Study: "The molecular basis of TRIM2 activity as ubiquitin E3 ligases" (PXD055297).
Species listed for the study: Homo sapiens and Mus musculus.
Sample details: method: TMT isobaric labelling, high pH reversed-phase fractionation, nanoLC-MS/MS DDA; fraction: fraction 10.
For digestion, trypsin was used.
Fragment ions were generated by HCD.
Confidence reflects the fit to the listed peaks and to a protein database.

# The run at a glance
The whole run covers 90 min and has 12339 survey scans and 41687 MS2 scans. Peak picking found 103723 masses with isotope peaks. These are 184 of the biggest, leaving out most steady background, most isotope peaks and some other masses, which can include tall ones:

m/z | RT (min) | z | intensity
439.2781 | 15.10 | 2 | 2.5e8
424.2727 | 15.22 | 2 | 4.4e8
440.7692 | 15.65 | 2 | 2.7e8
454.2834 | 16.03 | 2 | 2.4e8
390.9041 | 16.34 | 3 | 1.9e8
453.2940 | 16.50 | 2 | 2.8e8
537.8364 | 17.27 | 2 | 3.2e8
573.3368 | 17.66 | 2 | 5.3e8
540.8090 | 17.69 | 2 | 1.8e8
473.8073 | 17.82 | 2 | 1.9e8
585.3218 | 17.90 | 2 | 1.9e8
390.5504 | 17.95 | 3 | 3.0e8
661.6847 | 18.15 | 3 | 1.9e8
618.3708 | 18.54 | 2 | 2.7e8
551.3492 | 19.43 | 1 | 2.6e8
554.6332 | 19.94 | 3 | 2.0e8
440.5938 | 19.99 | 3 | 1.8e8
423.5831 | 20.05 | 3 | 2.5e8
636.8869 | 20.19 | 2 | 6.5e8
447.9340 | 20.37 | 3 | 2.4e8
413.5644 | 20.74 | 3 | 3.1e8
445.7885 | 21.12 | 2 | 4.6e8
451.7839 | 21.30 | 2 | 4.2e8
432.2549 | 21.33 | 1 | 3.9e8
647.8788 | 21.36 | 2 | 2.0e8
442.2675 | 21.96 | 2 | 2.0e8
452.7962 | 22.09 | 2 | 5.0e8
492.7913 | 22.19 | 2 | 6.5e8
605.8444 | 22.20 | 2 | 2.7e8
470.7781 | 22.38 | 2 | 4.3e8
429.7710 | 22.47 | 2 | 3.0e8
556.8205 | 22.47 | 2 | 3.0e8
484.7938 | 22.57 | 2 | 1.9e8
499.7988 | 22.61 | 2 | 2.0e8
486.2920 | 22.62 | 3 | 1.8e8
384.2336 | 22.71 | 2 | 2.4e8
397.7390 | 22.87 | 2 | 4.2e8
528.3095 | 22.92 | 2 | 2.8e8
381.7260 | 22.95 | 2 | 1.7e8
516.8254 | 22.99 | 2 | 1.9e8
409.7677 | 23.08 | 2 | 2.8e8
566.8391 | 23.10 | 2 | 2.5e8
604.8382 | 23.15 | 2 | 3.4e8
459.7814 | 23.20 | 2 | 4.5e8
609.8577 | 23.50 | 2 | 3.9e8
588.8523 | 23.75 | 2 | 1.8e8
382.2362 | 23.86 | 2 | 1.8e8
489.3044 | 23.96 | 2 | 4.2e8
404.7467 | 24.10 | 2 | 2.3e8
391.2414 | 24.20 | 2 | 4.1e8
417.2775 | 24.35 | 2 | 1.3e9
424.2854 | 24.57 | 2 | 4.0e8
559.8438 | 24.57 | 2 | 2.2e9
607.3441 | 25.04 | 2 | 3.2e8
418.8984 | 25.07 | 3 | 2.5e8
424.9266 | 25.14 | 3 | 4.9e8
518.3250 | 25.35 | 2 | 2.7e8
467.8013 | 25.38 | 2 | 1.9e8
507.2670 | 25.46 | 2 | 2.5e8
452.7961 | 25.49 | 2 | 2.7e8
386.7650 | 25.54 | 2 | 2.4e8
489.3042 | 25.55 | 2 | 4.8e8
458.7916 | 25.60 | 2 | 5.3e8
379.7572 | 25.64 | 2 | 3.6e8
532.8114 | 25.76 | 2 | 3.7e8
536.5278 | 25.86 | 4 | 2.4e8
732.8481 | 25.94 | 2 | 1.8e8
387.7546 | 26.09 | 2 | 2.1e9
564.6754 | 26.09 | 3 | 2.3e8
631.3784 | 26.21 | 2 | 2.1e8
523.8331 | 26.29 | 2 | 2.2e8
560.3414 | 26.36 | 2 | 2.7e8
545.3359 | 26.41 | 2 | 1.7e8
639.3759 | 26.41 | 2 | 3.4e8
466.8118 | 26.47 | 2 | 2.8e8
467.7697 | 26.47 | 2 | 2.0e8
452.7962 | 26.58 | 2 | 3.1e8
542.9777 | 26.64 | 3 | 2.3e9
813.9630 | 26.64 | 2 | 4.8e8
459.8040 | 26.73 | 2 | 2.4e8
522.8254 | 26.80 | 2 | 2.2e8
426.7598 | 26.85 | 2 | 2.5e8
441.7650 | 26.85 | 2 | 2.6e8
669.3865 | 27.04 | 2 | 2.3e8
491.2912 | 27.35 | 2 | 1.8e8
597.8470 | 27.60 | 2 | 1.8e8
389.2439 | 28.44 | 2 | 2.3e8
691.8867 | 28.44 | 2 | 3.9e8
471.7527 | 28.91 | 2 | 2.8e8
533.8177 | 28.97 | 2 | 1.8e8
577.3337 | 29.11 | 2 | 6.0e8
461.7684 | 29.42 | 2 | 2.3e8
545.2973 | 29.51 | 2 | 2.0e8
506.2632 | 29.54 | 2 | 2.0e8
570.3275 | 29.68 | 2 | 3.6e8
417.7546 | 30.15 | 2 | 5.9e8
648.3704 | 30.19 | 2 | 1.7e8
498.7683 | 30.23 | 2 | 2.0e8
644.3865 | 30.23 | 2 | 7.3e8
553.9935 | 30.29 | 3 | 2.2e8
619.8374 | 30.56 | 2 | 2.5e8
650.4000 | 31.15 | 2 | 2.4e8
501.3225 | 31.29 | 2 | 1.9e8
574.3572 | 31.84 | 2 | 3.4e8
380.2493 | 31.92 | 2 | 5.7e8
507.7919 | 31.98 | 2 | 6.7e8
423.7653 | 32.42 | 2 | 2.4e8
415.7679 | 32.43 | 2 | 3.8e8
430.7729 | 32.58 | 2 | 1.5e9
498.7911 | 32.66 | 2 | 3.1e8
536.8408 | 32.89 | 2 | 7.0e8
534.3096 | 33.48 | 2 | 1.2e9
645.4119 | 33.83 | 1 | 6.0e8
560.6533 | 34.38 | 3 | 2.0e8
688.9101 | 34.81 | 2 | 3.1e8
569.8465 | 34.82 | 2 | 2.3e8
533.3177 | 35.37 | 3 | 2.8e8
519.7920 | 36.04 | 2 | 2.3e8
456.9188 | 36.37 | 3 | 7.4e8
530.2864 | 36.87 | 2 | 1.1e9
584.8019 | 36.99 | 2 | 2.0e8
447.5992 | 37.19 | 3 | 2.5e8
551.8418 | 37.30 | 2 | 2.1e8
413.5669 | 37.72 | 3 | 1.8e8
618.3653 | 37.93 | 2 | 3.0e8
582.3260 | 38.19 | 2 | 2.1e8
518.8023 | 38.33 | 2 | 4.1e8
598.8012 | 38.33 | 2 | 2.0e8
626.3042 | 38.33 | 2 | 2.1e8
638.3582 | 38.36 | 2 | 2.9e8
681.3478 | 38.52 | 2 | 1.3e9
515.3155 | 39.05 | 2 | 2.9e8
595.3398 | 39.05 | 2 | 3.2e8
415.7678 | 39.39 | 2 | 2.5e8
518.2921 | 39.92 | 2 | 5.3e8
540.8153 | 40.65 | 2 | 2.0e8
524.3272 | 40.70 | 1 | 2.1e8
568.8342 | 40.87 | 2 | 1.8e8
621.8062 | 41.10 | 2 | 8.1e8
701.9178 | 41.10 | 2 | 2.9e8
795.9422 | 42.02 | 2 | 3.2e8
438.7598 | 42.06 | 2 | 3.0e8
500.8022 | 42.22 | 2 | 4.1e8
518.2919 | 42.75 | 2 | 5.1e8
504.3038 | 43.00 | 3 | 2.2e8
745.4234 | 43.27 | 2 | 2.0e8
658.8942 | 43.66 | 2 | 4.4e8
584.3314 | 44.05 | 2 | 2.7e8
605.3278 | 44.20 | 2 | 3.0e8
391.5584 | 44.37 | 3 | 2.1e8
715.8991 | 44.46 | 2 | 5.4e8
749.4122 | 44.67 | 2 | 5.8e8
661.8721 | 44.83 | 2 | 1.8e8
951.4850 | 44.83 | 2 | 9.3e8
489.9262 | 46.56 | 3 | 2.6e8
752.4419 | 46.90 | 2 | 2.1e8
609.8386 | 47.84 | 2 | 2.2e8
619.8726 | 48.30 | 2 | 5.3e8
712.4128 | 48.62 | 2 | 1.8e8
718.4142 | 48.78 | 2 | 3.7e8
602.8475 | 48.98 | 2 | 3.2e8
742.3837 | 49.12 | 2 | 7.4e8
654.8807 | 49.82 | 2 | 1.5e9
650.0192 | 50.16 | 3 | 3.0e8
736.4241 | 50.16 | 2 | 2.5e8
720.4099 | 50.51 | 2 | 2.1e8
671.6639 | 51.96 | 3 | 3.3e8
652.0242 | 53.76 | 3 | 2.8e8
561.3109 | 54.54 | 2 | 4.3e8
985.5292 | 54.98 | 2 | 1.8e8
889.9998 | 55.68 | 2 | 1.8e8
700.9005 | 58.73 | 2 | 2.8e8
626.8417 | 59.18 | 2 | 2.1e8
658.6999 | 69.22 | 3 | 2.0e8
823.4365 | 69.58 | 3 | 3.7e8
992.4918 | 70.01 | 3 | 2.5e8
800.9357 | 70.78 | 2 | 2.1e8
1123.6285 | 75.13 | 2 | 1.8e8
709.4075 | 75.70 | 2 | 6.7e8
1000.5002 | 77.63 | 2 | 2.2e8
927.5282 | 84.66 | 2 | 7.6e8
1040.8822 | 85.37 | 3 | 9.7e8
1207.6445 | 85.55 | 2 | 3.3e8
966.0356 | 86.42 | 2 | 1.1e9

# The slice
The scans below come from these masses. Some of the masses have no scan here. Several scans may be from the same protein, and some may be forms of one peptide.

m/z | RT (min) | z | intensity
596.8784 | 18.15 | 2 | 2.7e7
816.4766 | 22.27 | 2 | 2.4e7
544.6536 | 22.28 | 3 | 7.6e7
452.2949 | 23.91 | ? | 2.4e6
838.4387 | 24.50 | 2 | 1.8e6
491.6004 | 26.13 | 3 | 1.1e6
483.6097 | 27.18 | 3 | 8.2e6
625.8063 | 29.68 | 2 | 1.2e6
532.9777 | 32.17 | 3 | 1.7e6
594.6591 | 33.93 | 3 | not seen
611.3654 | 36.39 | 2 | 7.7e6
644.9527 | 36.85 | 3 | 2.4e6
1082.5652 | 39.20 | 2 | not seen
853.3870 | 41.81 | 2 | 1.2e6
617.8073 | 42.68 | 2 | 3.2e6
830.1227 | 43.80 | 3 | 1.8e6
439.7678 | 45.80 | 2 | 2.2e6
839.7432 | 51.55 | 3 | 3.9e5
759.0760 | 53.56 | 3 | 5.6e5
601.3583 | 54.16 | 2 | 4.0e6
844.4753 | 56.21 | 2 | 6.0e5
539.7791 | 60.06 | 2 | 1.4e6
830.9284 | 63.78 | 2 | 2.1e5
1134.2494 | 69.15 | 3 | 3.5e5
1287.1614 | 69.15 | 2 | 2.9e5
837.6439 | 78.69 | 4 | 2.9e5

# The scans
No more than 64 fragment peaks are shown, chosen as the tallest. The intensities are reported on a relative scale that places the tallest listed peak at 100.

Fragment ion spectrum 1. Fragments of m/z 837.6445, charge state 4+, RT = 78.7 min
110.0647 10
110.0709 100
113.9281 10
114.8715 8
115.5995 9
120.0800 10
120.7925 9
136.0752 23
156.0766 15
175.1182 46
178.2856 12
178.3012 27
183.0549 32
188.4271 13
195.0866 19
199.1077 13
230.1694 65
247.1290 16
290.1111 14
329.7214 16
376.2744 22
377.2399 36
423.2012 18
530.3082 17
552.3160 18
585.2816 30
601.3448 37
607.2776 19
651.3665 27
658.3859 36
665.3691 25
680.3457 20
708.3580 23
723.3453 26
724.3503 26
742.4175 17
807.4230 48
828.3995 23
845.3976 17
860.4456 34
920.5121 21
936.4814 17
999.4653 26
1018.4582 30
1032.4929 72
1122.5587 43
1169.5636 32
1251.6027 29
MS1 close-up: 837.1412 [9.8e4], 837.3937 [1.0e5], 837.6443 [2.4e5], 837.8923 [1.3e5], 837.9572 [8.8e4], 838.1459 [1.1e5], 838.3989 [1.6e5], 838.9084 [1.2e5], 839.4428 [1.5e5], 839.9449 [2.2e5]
Best hit: none found

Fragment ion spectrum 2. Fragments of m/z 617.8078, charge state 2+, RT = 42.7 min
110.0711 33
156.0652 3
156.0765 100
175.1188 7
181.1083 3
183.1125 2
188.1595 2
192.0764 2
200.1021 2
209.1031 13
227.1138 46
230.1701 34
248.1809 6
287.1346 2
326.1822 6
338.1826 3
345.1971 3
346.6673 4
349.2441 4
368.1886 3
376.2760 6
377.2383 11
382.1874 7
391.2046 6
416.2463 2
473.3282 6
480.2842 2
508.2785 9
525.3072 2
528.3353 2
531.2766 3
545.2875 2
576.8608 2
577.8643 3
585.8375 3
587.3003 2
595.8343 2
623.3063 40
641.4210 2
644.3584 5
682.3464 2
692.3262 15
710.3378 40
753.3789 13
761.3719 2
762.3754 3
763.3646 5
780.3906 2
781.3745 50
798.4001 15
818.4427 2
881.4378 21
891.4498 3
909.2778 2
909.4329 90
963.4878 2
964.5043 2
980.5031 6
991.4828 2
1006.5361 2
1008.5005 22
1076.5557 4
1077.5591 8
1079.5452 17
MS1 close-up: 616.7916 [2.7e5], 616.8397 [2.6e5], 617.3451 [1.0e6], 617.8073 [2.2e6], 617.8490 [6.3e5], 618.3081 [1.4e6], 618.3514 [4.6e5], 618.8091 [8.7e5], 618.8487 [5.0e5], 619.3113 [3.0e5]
Best hit: (tmt)-FMDSAQVAH (0.99)
Protein: Band 4.1-like protein 5 (Epb41l5, Q8BGS1)
Ion assignments:
y_1: 156.0765
y_2: 227.1138
y_3: 326.1822
b_1: 377.2383
b_2: 508.2785
b_3: 623.3063
b_4: 710.3378
b_5: 781.3745
b_6: 909.4329
b_7: 1008.5005
b_8: 1079.5452
y_2-H2O: 209.1031
b_4-H2O: 692.3262
b_5-H2O: 763.3646
b_7-NH3: 991.4828
a_1: 349.2441
a_2: 480.2842
a_4: 682.3464
a_5: 753.3789
a_6: 881.4378
a_7: 980.5031
internal-AQ: 200.1021
internal-SAQ: 287.1346
immonium H: 110.0711
cleaved tag: 230.1701

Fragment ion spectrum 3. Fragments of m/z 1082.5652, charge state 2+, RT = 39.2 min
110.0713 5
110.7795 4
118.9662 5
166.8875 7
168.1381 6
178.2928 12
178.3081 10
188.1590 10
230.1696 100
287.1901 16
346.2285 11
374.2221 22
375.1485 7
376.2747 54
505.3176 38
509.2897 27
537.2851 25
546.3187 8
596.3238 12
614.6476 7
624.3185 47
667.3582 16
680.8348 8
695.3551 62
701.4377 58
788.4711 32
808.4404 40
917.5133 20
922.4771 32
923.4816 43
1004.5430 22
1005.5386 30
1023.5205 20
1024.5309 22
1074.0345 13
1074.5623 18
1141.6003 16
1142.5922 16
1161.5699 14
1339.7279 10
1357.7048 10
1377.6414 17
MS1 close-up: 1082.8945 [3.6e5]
Best hit: (tmt)-GSYSALNTHSESPVEK(tmt) (0.99)
Protein: Protein RRP5 homolog (Pdcd11, Q6NS46)
Ion assignments:
y_1: 376.2747
y_2: 505.3176
y_4: 701.4377
y_5: 788.4711
y_6: 917.5133
y_7: 1004.5430
y_8: 1141.6003
b_1: 287.1901
b_2: 374.2221
b_3: 537.2851
b_4: 624.3185
b_5: 695.3551
b_6: 808.4404
b_7: 922.4771
b_8: 1023.5205
a_2: 346.2285
a_3: 509.2897
a_4: 596.3238
a_5: 667.3582
immonium H: 110.0713
cleaved tag: 230.1696
b_8 isotope: 1024.5309

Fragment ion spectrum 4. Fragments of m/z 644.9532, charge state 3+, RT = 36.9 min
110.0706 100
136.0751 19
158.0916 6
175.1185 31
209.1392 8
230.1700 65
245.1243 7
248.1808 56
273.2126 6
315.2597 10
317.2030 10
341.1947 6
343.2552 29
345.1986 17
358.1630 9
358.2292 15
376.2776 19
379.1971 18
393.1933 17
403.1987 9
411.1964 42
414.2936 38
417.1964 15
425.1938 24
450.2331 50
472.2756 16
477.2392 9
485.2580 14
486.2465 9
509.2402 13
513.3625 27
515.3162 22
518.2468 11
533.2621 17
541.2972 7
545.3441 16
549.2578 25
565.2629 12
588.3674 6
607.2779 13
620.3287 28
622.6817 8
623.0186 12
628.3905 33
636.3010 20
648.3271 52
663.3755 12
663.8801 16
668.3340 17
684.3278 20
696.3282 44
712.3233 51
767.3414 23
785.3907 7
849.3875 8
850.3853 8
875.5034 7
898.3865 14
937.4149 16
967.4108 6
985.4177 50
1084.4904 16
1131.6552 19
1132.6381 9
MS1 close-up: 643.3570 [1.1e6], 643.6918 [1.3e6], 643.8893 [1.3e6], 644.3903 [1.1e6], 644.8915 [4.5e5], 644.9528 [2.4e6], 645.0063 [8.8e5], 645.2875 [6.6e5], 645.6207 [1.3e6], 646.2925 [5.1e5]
Best hit: (tmt)-DM(ox)GYHVSMMADSTSR (0.99)
Protein: V-type proton ATPase catalytic subunit A (Atp6v1a, P50516)
Ion assignments:
y_1: 175.1185
y_4: 450.2331
y_5: 565.2629
y_6: 636.3010
y_7: 767.3414
y_8: 898.3865
y_9: 985.4177
y_10: 1084.4904
b_1: 345.1986
b_3: 549.2578
b_4: 712.3233
b_5: 849.3875
b_5++: 425.1938
b_7++: 518.2468
y_1-NH3: 158.0916
y_2-NH3: 245.1243
y_9-H2O: 967.4108
b_3-CH4SO: 485.2580
b_4-CH4SO: 648.3271
b_7-H2O++: 509.2402
a_1: 317.2030
a_4: 684.3278
immonium H: 110.0706
immonium Y: 136.0751
cleaved tag: 230.1700
b_5 isotope: 850.3853

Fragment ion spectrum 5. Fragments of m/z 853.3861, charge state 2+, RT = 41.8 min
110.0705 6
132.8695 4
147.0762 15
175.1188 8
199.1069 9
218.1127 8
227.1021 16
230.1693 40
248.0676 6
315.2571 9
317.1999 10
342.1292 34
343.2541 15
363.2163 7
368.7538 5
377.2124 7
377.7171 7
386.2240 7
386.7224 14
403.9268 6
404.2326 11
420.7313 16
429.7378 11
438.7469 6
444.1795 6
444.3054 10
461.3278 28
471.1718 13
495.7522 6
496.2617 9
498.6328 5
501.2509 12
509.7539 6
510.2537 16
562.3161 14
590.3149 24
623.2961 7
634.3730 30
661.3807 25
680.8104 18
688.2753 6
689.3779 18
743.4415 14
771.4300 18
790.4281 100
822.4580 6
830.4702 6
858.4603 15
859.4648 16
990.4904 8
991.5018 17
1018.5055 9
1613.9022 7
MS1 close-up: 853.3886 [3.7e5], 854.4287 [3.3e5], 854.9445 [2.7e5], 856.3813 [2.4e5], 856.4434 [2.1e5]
Best hit: (tmt)-LTW(kyn)HSC(cam)PEDEAQ (0.90)
Protein: Chromobox protein homolog 3 (Cbx3, P23198)
Ion assignments:
y_1: 147.0762
y_2: 218.1127
y_6: 688.2753
b_1: 343.2541
b_2: 444.3054
b_3: 634.3730
b_4: 771.4300
b_5: 858.4603
b_6: 1018.5055
b_6++: 509.7539
y_4-H2O: 444.1795
a_1: 315.2571
a_4: 743.4415
a_5: 830.4702
internal-PED: 342.1292
internal-PEDE: 471.1718
immonium H: 110.0705
cleaved tag: 230.1693
b_5 isotope: 859.4648

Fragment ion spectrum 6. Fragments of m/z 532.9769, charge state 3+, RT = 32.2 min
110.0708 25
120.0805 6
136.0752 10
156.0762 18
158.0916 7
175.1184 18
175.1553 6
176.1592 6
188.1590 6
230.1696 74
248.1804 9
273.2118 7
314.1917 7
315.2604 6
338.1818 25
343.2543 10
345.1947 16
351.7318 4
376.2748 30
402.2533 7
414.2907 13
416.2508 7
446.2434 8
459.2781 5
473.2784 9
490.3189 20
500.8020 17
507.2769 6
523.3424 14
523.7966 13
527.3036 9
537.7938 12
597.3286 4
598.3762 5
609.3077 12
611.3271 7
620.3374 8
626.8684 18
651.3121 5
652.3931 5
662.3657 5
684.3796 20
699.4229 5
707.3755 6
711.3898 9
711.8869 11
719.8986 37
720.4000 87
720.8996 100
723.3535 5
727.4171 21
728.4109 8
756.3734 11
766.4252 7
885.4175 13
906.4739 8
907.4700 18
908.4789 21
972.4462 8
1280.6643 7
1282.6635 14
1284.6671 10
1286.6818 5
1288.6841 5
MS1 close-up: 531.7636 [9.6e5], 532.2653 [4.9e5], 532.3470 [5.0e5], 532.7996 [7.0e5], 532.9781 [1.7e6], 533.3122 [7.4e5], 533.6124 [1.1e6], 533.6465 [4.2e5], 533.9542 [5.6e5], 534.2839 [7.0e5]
Best hit: (tmt)-DK(tmt)ENEFK(tmt) (0.99)
Protein: Dedicator of cytokinesis protein 4 (Dock4, P59764) (or a close relative)
Ion assignments:
y_1: 376.2748
y_2: 523.3424
y_3: 652.3931
y_4: 766.4252
y_6++: 626.8684
b_1: 345.1947
b_2++: 351.7318
b_3++: 416.2508
b_4++: 473.2784
b_5++: 537.7938
b_6++: 611.3271
precursor-NH3+++: 527.3036
immonium F: 120.0805
cleaved tag: 230.1696

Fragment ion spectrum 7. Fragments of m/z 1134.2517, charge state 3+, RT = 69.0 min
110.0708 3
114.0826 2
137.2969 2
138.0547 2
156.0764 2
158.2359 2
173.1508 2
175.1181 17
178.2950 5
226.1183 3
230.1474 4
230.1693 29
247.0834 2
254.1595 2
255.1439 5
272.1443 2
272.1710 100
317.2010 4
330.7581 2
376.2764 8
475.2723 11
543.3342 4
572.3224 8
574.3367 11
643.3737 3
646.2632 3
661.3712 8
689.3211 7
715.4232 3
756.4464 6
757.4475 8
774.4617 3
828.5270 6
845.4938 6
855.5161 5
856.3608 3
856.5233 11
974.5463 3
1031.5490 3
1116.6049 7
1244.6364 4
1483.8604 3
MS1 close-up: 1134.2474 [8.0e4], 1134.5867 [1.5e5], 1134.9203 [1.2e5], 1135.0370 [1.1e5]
Best hit: (tmt)-SSAVSLAENGVMAEEK(tmt)PVPQLN(deam)GSTGDPR picked at isotope +1 (0.80)
Protein: Constitutive coactivator of PPAR-gamma-like protein 1 (FAM120A, Q6A0A9), if the peptide is right
Ion assignments:
y_1: 175.1181
y_2: 272.1710
y_7: 689.3211
b_1: 317.2010
b_3: 475.2723
b_4: 574.3367
b_5: 661.3712
b_6: 774.4617
b_7: 845.4938
b_8: 974.5463
b_16++: 1031.5490
y_2-H2O: 254.1595
y_2-NH3: 255.1439
b_6-H2O: 756.4464
internal-PQ: 226.1183
cleaved tag: 230.1693
b_6-H2O isotope: 757.4475

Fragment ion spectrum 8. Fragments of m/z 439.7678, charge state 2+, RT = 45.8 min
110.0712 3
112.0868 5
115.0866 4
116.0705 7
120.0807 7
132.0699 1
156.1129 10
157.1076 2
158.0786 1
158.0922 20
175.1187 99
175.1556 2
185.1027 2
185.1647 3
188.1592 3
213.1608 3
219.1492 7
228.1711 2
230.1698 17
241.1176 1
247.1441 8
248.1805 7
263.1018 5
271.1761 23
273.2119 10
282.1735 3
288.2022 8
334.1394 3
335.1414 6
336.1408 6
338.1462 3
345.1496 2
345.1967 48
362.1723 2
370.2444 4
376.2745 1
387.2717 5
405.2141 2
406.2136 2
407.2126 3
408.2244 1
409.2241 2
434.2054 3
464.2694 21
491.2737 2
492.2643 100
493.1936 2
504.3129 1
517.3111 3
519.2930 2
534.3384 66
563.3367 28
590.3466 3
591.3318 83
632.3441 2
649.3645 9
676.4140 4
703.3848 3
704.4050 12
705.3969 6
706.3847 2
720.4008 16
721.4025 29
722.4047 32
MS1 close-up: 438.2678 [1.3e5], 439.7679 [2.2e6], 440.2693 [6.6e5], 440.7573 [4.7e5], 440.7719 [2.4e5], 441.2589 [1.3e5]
Best hit: no reliable match

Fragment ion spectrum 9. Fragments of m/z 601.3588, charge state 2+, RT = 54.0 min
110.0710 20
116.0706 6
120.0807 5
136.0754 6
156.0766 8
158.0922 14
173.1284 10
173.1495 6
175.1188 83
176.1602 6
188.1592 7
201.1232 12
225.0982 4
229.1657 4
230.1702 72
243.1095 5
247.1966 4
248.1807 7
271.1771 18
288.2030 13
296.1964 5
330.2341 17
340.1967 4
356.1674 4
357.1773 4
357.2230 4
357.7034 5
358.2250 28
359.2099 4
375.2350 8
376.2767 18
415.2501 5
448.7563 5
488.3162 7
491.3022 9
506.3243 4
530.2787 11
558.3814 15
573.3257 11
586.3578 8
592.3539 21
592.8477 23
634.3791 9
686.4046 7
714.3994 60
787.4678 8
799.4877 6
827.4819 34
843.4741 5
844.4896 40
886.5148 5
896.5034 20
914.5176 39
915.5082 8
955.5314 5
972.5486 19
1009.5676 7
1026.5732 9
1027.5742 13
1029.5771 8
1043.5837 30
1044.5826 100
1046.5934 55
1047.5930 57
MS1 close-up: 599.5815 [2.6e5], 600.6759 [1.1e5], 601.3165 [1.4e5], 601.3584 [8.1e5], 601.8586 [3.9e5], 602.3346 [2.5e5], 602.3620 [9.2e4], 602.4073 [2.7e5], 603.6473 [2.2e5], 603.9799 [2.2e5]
Best hit: (tmt)-QGGELLSLR (0.99)
Protein: Histidine--tRNA ligase, cytoplasmic (Hars1, Q61035) (or a close relative)
Ion assignments:
y_1: 175.1188
y_2: 288.2030
y_3: 375.2350
y_4: 488.3162
y_7: 787.4678
y_8: 844.4896
b_1: 358.2250
b_2: 415.2501
b_5: 714.3994
b_6: 827.4819
b_7: 914.5176
y_1-NH3: 158.0922
y_2-NH3: 271.1771
y_3-H2O: 357.2230
b_7-H2O: 896.5034
a_1: 330.2341
a_5: 686.4046
a_6: 799.4877
a_7: 886.5148
precursor-H2O++: 592.3539
precursor-NH3++: 592.8477
internal-LS-CO: 173.1284
internal-LS: 201.1232
internal-GGEL: 357.1773
cleaved tag: 230.1702

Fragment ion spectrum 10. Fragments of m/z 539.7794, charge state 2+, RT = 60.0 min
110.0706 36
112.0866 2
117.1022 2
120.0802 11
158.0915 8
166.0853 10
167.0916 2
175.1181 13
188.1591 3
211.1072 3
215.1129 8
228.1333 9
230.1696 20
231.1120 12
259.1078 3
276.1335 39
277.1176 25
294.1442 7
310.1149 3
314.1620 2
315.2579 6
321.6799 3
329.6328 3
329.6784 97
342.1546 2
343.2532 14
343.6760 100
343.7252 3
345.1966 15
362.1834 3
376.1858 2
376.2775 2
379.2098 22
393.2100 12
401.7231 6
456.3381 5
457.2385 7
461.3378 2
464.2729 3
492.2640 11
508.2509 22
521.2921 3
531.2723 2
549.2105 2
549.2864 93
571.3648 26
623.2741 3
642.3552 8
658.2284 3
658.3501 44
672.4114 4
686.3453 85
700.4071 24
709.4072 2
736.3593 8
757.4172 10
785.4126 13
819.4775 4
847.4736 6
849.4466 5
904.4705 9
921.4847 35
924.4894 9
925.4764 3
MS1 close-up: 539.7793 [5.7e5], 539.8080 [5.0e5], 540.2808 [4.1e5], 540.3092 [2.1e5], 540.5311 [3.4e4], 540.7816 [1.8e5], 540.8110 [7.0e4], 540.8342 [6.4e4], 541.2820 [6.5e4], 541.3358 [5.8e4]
Best hit: (tmt)-DFGHVQF (0.98)
Protein: EGF-like repeat and discoidin I-like domain-containing protein 3 (Edil3, O35474)
Ion assignments:
y_1: 166.0853
y_2: 294.1442
y_3: 393.2100
b_1: 345.1966
b_2: 492.2640
b_3: 549.2864
b_4: 686.3453
b_4++: 343.6760
b_5: 785.4126
b_6++: 457.2385
y_2-H2O: 276.1335
y_2-NH3: 277.1176
y_3-NH3: 376.1858
a_2: 464.2729
a_3: 521.2921
a_4: 658.3501
a_5: 757.4172
internal-VQ: 228.1333
internal-FGH: 342.1546
immonium H: 110.0706
immonium F: 120.0802
cleaved tag: 230.1696

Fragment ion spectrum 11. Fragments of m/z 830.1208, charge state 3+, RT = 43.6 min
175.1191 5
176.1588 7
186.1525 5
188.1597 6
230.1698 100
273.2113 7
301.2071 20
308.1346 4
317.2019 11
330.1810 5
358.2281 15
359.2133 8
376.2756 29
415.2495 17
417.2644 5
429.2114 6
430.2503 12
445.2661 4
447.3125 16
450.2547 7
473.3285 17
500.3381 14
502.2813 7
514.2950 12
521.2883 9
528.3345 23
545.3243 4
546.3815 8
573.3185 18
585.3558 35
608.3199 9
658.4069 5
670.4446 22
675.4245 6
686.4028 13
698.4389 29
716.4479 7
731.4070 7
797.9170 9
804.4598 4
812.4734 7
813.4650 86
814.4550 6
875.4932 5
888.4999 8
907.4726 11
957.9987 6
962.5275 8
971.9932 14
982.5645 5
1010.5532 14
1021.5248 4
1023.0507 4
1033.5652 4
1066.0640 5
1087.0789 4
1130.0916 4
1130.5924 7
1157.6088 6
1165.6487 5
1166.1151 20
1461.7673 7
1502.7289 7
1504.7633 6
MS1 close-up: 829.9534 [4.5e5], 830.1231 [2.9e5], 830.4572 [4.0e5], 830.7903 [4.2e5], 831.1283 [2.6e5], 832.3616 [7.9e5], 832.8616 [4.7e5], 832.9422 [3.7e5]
Best hit: (tmt)-SQGAIQGRPPYAASAEEVAK(tmt) (0.99)
Protein: Constitutive coactivator of PPAR-gamma-like protein 1 (FAM120A, Q6A0A9)
Ion assignments:
y_1: 376.2756
y_2: 447.3125
y_3: 546.3815
y_4: 675.4245
y_5: 804.4598
y_6: 875.4932
y_7: 962.5275
y_8: 1033.5652
y_12: 1461.7673
b_1: 317.2019
b_2: 445.2661
b_3: 502.2813
b_4: 573.3185
b_5: 686.4028
b_6: 814.4550
b_8++: 514.2950
b_16++: 907.4726
b_17++: 971.9932
b_18++: 1021.5248
b_8-NH3: 1010.5532
a_2: 417.2644
a_4: 545.3243
a_5: 658.4069
internal-PPYA: 429.2114
cleaved tag: 230.1698

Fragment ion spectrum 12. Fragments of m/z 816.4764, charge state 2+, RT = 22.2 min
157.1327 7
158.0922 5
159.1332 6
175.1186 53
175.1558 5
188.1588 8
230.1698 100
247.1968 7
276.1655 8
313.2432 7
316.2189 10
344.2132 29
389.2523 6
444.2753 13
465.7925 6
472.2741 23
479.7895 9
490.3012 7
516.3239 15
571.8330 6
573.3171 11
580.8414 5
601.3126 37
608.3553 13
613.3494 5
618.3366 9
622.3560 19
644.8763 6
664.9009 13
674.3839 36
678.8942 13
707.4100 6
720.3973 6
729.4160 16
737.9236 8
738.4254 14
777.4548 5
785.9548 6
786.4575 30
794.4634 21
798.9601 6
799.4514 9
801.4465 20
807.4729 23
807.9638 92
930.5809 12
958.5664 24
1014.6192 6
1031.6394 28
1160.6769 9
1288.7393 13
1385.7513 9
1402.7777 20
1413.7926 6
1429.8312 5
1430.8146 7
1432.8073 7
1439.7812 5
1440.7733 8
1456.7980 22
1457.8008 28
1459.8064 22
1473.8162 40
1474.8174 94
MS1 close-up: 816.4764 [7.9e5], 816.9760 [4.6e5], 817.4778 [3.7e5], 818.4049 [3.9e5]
Best hit: (tmt)-NQEK(tmt)PSTLTR (0.99)
Protein: Ceramide synthase 6 (Cers6, Q8C172)
Ion assignments:
y_1: 175.1186
y_2: 276.1655
y_3: 389.2523
y_4: 490.3012
y_6: 674.3839
y_7: 1031.6394
y_7++: 516.3239
y_8: 1160.6769
y_8++: 580.8414
y_9: 1288.7393
y_9++: 644.8763
b_1: 344.2132
b_2: 472.2741
b_3: 601.3126
b_4: 958.5664
b_6++: 571.8330
b_7++: 622.3560
b_8++: 678.8942
b_9++: 729.4160
y_1-NH3: 158.0922
y_7-NH3: 1014.6192
b_7-H2O++: 613.3494
a_1: 316.2189
a_2: 444.2753
a_3: 573.3171
a_4: 930.5809
precursor-H2O++: 807.4729
precursor-NH3++: 807.9638
cleaved tag: 230.1698

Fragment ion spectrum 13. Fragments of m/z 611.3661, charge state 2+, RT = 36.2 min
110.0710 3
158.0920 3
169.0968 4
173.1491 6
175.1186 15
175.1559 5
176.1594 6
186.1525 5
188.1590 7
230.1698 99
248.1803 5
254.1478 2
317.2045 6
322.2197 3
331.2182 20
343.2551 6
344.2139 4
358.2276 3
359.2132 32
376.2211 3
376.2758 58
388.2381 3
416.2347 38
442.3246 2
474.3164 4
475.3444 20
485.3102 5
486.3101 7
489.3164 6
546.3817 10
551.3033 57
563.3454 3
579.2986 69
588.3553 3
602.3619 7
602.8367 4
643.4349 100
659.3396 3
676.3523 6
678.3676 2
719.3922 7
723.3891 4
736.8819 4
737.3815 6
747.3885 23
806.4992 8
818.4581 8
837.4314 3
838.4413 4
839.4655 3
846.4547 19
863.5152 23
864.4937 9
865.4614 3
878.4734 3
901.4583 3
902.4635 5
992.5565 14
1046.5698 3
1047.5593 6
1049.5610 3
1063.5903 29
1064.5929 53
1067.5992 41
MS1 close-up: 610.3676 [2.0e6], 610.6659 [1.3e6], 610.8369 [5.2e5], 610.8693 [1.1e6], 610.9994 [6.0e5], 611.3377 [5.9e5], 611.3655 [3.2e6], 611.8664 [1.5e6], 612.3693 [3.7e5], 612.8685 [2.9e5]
Best hit: (tmt)-EGYPAVK(tmt) (0.99)
Protein: [Pyruvate dehydrogenase (acetyl-transferring)] kinase isozyme 3, mitochondrial (Pdk3, Q922H2)
Ion assignments:
y_1: 376.2758
y_2: 475.3444
y_3: 546.3817
y_4: 643.4349
y_4++: 322.2197
y_5: 806.4992
y_6: 863.5152
b_1: 359.2132
b_2: 416.2347
b_3: 579.2986
b_4: 676.3523
b_5: 747.3885
b_6: 846.4547
a_1: 331.2182
a_2: 388.2381
a_3: 551.3033
a_5: 719.3922
a_6: 818.4581
precursor-H2O++: 602.3619
internal-PA: 169.0968
cleaved tag: 230.1698

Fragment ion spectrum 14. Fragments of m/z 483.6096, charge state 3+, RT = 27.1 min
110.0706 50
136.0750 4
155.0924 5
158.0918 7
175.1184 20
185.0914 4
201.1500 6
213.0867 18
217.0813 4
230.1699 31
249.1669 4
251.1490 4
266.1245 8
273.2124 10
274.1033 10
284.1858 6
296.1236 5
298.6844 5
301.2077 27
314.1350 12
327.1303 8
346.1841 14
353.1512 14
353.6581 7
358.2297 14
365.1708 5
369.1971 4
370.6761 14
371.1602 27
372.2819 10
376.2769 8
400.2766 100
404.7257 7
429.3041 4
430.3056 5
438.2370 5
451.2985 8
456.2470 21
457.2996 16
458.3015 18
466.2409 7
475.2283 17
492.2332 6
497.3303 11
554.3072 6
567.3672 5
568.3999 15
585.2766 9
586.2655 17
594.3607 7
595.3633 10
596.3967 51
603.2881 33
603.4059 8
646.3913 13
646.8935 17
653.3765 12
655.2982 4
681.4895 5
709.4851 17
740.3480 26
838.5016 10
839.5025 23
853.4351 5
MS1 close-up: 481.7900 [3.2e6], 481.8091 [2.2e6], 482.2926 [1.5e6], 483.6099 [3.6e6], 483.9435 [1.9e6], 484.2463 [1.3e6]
Best hit: (tmt)-AVPVIHQEGNR (0.99)
Protein: AH receptor-interacting protein (Aip, O08915)
Ion assignments:
y_1: 175.1184
y_3: 346.1841
y_4: 475.2283
y_5: 603.2881
y_6: 740.3480
y_6++: 370.6761
y_7: 853.4351
b_1: 301.2077
b_2: 400.2766
b_3: 497.3303
b_4: 596.3967
b_5: 709.4851
y_1-NH3: 158.0918
y_5-H2O: 585.2766
y_5-NH3: 586.2655
a_1: 273.2124
a_2: 372.2819
a_4: 568.3999
a_5: 681.4895
internal-IH: 251.1490
internal-HQ: 266.1245
immonium H: 110.0706
cleaved tag: 230.1699

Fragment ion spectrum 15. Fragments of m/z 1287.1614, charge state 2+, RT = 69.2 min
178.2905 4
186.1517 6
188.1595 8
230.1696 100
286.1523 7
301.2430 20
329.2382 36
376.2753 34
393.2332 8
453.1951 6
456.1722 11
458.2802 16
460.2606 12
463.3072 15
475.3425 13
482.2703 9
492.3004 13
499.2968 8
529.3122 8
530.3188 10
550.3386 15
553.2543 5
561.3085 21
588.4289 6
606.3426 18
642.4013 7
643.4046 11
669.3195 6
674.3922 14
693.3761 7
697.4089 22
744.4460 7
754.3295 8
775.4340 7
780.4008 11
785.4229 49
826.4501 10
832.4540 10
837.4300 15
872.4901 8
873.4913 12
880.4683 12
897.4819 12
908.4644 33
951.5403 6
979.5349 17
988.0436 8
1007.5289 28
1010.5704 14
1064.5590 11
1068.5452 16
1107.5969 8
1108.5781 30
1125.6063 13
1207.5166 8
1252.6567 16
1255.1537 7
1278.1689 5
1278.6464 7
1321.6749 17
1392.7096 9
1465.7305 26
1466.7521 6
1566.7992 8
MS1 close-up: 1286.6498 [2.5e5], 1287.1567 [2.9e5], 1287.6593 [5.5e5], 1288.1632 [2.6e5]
Best hit: (tmt)-VYNSSGAVTPQDDLAEFSSK(tmt) (0.99)
Protein: Netrin receptor UNC5C (Unc5c, O08747)
Ion assignments:
y_1: 376.2753
y_2: 463.3072
y_3: 550.3386
y_4: 697.4089
y_5: 826.4501
y_6: 897.4819
y_7: 1010.5704
y_8: 1125.6063
y_11: 1465.7305
y_12: 1566.7992
b_1: 329.2382
b_2: 492.3004
b_3: 606.3426
b_4: 693.3761
b_5: 780.4008
b_6: 837.4300
b_7: 908.4644
b_8: 1007.5289
b_9: 1108.5781
y_6-NH3: 880.4683
y_8-H2O: 1107.5969
a_1: 301.2430
a_8: 979.5349
precursor-H2O++: 1278.1689
precursor-NH3++: 1278.6464
internal-PQDD: 456.1722
cleaved tag: 230.1696

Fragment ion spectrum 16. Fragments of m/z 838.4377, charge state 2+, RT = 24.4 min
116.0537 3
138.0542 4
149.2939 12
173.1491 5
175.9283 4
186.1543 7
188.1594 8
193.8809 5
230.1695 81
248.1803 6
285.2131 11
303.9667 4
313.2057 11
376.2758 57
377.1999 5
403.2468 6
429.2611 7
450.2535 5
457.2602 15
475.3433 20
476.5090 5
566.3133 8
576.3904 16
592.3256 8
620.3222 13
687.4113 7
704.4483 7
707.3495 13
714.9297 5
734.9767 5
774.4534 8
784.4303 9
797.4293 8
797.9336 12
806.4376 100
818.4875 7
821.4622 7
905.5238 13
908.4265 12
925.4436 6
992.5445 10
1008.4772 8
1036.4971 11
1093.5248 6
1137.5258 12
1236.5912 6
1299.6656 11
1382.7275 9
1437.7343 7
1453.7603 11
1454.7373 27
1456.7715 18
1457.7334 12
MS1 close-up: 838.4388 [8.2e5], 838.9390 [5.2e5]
Best hit: (tmt)-M(ox)GSYSSNQTVK(tmt) (0.99)
Protein: Protein RRP5 homolog (Pdcd11, Q6NS46)
Ion assignments:
y_1: 376.2758
y_2: 475.3433
y_3: 576.3904
y_4: 704.4483
y_5: 818.4875
y_6: 905.5238
y_7: 992.5445
y_10: 1299.6656
b_1: 377.1999
y_4-NH3: 687.4113
b_3-CH4SO: 457.2602
b_4-CH4SO: 620.3222
b_5-CH4SO: 707.3495
b_7-CH4SO: 908.4265
precursor-CH4SO++: 806.4376
cleaved tag: 230.1695

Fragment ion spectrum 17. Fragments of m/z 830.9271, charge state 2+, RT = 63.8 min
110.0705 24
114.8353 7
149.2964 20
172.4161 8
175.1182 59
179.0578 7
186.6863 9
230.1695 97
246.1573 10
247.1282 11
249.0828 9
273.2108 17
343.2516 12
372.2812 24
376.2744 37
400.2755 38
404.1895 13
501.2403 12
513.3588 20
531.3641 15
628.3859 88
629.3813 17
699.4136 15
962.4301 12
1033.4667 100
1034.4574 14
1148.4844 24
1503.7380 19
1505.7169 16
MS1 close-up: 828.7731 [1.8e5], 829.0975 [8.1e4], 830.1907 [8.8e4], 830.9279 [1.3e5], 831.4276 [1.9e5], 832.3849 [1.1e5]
Best hit: (tmt)-GLIN(deam)AWTAAENDR (0.99)
Protein: EGF-like repeat and discoidin I-like domain-containing protein 3 (Edil3, O35474)
Ion assignments:
y_1: 175.1182
y_3: 404.1895
y_8: 962.4301
y_9: 1033.4667
y_10: 1148.4844
b_2: 400.2755
b_3: 513.3588
b_4: 628.3859
b_5: 699.4136
a_2: 372.2812
cleaved tag: 230.1695

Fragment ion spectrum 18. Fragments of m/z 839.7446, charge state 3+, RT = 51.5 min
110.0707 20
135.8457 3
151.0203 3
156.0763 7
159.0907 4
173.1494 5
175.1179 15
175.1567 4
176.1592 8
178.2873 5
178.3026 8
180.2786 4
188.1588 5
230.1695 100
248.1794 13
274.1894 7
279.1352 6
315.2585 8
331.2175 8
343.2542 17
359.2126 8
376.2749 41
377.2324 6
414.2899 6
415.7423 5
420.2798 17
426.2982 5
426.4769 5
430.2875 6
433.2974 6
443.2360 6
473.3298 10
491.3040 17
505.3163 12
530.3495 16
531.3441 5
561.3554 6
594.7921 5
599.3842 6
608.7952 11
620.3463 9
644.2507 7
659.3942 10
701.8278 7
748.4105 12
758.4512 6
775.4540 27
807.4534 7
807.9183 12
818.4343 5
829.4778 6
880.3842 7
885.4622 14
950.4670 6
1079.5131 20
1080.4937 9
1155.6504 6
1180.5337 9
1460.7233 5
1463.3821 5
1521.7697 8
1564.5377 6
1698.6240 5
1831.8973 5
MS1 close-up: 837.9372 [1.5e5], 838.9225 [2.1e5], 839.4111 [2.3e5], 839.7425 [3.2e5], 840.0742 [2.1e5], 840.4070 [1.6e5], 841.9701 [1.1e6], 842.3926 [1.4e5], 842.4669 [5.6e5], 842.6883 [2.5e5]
Best hit: (tmt)-LAYSNDGEHWMVHQDEK(tmt) (0.99)
Protein: EGF-like repeat and discoidin I-like domain-containing protein 3 (Edil3, O35474)
Ion assignments:
y_1: 376.2749
y_2: 505.3163
y_3: 620.3463
y_4: 748.4105
y_5: 885.4622
y_5++: 443.2360
b_1: 343.2542
b_2: 414.2899
b_7: 950.4670
b_8: 1079.5131
b_9++: 608.7952
b_10++: 701.8278
a_1: 315.2585
immonium H: 110.0707
immonium W: 159.0907
cleaved tag: 230.1695

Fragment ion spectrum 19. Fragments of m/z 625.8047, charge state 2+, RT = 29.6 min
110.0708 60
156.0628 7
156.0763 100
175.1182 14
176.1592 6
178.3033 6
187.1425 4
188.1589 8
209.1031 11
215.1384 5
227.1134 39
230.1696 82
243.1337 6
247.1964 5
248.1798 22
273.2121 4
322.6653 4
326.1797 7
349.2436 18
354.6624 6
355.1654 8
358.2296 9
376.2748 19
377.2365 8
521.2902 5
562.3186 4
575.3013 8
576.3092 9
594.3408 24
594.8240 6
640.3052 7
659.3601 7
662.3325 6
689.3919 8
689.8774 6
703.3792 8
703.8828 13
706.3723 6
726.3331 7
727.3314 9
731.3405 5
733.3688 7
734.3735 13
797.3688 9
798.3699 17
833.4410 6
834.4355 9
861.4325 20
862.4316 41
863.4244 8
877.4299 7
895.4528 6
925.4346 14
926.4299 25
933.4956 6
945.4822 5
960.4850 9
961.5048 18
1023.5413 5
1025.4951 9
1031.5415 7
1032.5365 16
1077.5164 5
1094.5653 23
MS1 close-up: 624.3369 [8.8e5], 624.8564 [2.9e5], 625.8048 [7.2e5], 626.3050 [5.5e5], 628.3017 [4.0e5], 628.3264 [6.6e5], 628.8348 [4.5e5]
Relative to scan 2, the neutral mass is about 15.99 Da heavier. Recurring here: scan 2's b_1, y_1, y_2 and y_3. Shifted by that mass: scan 2's b_4 to 726.3331, b_5 to 797.3688, b_6 to 925.4346.
Best hit: (tmt)-FM(ox)DSAQVAH (0.99)
Protein: Band 4.1-like protein 5 (Epb41l5, Q8BGS1)
Ion assignments:
y_1: 156.0763
y_2: 227.1134
y_3: 326.1797
y_7: 727.3314
b_1: 377.2365
b_4: 726.3331
b_5: 797.3688
b_6: 925.4346
y_2-H2O: 209.1031
y_7-H2O++: 355.1654
b_3-CH4SO: 575.3013
b_4-CH4SO: 662.3325
b_5-CH4SO: 733.3688
b_6-CH4SO: 861.4325
b_8-H2O: 1077.5164
a_1: 349.2436
immonium H: 110.0708
cleaved tag: 230.1696

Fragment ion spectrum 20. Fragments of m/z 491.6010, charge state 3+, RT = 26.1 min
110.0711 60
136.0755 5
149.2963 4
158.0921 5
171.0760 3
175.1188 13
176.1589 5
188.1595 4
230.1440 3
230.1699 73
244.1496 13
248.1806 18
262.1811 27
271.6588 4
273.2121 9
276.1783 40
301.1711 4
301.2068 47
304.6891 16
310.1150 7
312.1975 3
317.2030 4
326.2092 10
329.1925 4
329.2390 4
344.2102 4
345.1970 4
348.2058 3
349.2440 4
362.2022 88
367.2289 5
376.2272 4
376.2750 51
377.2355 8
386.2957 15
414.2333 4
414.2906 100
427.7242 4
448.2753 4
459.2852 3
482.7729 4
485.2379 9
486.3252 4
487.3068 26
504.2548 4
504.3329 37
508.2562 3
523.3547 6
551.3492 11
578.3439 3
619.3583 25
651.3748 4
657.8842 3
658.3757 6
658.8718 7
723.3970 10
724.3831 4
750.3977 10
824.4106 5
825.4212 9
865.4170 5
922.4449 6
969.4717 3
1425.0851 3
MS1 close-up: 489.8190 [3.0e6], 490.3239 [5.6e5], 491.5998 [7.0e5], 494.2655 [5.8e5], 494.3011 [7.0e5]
Best hit: (tmt)-ALHGDMDQK(tmt) (0.99)
Protein: Eukaryotic initiation factor 4A-II (Eif4a2, P10630)
Ion assignments:
y_1: 376.2750
y_2: 504.3329
y_3: 619.3583
y_4: 750.3977
y_6: 922.4449
b_1: 301.2068
b_2: 414.2906
b_3: 551.3492
b_3++: 276.1783
b_4++: 304.6891
b_5: 723.3970
b_5++: 362.2022
b_6++: 427.7242
b_7: 969.4717
b_7++: 485.2379
y_2-H2O: 486.3252
y_2-NH3: 487.3068
a_1: 273.2121
a_2: 386.2957
a_3: 523.3547
internal-HGD: 310.1150
immonium H: 110.0711
cleaved tag: 230.1699

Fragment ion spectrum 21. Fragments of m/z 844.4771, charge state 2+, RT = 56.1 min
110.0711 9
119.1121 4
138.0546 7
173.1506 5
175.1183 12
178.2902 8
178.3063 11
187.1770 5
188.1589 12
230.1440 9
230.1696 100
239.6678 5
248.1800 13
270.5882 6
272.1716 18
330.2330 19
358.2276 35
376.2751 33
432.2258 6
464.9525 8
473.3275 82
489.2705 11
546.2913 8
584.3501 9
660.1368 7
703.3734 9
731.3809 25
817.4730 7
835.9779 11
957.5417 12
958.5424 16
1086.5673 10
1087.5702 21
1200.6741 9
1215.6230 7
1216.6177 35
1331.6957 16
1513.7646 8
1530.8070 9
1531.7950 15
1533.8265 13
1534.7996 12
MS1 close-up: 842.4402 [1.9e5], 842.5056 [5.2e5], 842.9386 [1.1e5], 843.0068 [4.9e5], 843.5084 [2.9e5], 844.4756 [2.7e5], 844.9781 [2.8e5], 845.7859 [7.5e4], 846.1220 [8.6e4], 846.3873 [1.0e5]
Best hit: (tmt)-QMGGQLLEEPK(tmt) (0.99)
Protein: Netrin receptor UNC5C (Unc5c, O08747)
Ion assignments:
y_1: 376.2751
y_2: 473.3275
b_1: 358.2276
b_2: 489.2705
b_3: 546.2913
b_5: 731.3809
b_7: 957.5417
b_8: 1086.5673
b_9: 1215.6230
a_1: 330.2330
a_5: 703.3734
cleaved tag: 230.1696

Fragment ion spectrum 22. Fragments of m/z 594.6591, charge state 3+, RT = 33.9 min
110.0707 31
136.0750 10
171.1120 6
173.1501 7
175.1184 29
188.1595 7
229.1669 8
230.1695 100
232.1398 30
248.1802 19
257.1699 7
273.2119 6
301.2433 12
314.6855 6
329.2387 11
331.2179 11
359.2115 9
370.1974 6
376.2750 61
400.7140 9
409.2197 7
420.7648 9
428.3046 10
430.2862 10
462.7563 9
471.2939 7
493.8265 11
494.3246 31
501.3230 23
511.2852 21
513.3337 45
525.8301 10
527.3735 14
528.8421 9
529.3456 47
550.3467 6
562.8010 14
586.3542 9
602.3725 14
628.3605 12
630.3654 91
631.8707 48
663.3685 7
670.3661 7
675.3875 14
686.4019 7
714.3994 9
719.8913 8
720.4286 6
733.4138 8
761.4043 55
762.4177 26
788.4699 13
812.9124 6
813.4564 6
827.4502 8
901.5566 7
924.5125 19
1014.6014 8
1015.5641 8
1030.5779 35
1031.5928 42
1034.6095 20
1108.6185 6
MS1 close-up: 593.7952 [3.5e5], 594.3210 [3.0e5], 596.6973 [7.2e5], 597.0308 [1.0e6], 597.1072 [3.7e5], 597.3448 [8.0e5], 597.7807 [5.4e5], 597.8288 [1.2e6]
Best hit: (tmt)-TVAEMPPAQDHK(tmt) (0.99)
Protein: Trifunctional purine biosynthetic protein adenosine-3 (Gart, Q64737)
Ion assignments:
y_1: 376.2750
y_2: 513.3337
y_2++: 257.1699
y_3: 628.3605
y_3++: 314.6855
y_5: 827.4502
y_6: 924.5125
y_6++: 462.7563
y_7++: 511.2852
b_1: 331.2179
b_2: 430.2862
b_3: 501.3230
b_4: 630.3654
b_5: 761.4043
y_4-NH3++: 370.1974
a_4: 602.3725
a_5: 733.4138
immonium H: 110.0707
cleaved tag: 230.1695

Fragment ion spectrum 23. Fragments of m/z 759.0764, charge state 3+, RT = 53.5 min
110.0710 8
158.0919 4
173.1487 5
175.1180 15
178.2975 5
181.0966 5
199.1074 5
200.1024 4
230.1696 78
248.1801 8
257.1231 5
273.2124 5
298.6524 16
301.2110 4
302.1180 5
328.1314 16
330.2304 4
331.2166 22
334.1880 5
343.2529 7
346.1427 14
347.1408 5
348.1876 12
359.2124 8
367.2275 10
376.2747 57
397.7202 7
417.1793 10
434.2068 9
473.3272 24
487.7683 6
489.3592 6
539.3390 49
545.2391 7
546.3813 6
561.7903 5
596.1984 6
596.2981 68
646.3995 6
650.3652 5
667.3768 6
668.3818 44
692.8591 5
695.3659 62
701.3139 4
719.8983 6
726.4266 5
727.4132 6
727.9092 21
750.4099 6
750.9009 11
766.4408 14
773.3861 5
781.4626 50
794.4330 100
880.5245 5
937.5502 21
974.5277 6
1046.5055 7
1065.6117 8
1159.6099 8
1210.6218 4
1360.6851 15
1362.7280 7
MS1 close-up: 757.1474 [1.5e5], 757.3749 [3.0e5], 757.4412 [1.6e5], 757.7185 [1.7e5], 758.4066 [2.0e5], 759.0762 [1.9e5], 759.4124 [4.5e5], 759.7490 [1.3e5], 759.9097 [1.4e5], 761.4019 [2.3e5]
Best hit: (tmt)-HNDVVPTM(ox)AQGVIEYK(tmt) (0.60) / (tmt)-HNDVVPTM(ox)AQGVLEYK(tmt) (0.35)
Protein: [Pyruvate dehydrogenase (acetyl-transferring)] kinase isozyme 3, mitochondrial (Pdk3, Q922H2) (or a close relative)
Ion assignments for the leading candidate:
y_1: 376.2747
y_2: 539.3390
y_3: 668.3818
y_4: 781.4626
y_5: 880.5245
y_6: 937.5502
y_7: 1065.6117
b_1: 367.2275
b_3: 596.2981
b_3++: 298.6524
b_4: 695.3659
b_4++: 348.1876
b_5: 794.4330
b_5++: 397.7202
y_3-H2O: 650.3652
b_7-H2O: 974.5277
b_7-H2O++: 487.7683
a_5: 766.4408
internal-PT-H2O: 181.0966
internal-PT: 199.1074
internal-AQ: 200.1024
internal-AQG: 257.1231
internal-PTM(ox)-H2O: 328.1314
internal-PTM(ox): 346.1427
internal-PTM(ox)A: 417.1793
internal-PTM(ox)AQ: 545.2391
immonium H: 110.0710
cleaved tag: 230.1696

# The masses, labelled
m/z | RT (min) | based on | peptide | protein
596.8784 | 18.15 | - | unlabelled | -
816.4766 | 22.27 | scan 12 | (tmt)-NQEK(tmt)PSTLTR | Cers6
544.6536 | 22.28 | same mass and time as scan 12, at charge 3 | (tmt)-NQEK(tmt)PSTLTR | Cers6
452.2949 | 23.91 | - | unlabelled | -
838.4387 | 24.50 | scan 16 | (tmt)-M(ox)GSYSSNQTVK(tmt) | Pdcd11
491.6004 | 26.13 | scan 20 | (tmt)-ALHGDMDQK(tmt) | Eif4a2
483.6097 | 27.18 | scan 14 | (tmt)-AVPVIHQEGNR | Aip
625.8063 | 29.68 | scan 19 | (tmt)-FM(ox)DSAQVAH | Epb41l5
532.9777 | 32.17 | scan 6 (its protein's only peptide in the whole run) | (tmt)-DK(tmt)ENEFK(tmt) | Dock4 (or a close relative) (rests on one peptide)
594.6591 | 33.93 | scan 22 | (tmt)-TVAEMPPAQDHK(tmt) | Gart
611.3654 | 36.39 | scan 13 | (tmt)-EGYPAVK(tmt) | Pdk3
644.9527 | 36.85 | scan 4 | (tmt)-DM(ox)GYHVSMMADSTSR | Atp6v1a
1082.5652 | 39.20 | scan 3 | (tmt)-GSYSALNTHSESPVEK(tmt) | Pdcd11
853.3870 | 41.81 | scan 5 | (tmt)-LTW(kyn)HSC(cam)PEDEAQ | Cbx3
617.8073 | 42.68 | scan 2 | (tmt)-FMDSAQVAH | Epb41l5
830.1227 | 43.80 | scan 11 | (tmt)-SQGAIQGRPPYAASAEEVAK(tmt) | FAM120A
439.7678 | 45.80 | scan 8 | unlabelled | -
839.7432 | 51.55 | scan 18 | (tmt)-LAYSNDGEHWMVHQDEK(tmt) | Edil3
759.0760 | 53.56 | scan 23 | (tmt)-HNDVVPTM(ox)AQGVIEYK(tmt) (I or L uncertain) | Pdk3 (or a close relative)
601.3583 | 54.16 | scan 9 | (tmt)-QGGELLSLR | Hars1 (or a close relative)
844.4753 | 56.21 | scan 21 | (tmt)-QMGGQLLEEPK(tmt) | Unc5c
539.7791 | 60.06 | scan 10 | (tmt)-DFGHVQF | Edil3
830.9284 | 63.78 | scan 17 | (tmt)-GLIN(deam)AWTAAENDR | Edil3
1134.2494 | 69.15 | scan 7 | (tmt)-SSAVSLAENGVMAEEK(tmt)PVPQLN(deam)GSTGDPR picked at isotope +1 (uncertain) | FAM120A, if the peptide is right
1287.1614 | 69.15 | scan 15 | (tmt)-VYNSSGAVTPQDDLAEFSSK(tmt) | Unc5c
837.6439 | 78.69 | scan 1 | unlabelled | -

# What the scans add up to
- Scans 3 and 16: 2 peptides of Protein RRP5 homolog (Pdcd11, Q6NS46). These scans cover residues 318-328 and 1138-1153 of its 1862 residues.
- Scans 10, 17 and 18: 3 peptides of EGF-like repeat and discoidin I-like domain-containing protein 3 (Edil3, O35474). These scans cover residues 200-212, 398-404 and 410-426 of its 480 residues.
- Scans 13 and 23: 2 peptides of [Pyruvate dehydrogenase (acetyl-transferring)] kinase isozyme 3, mitochondrial (Pdk3, Q922H2). These scans cover residues 119-134 and 265-271 of its 415 residues. 1 of the peptides could also come from a close relative.
- Scans 15 and 21: 2 peptides of Netrin receptor UNC5C (Unc5c, O08747). These scans cover residues 481-500 and 720-730 of its 931 residues.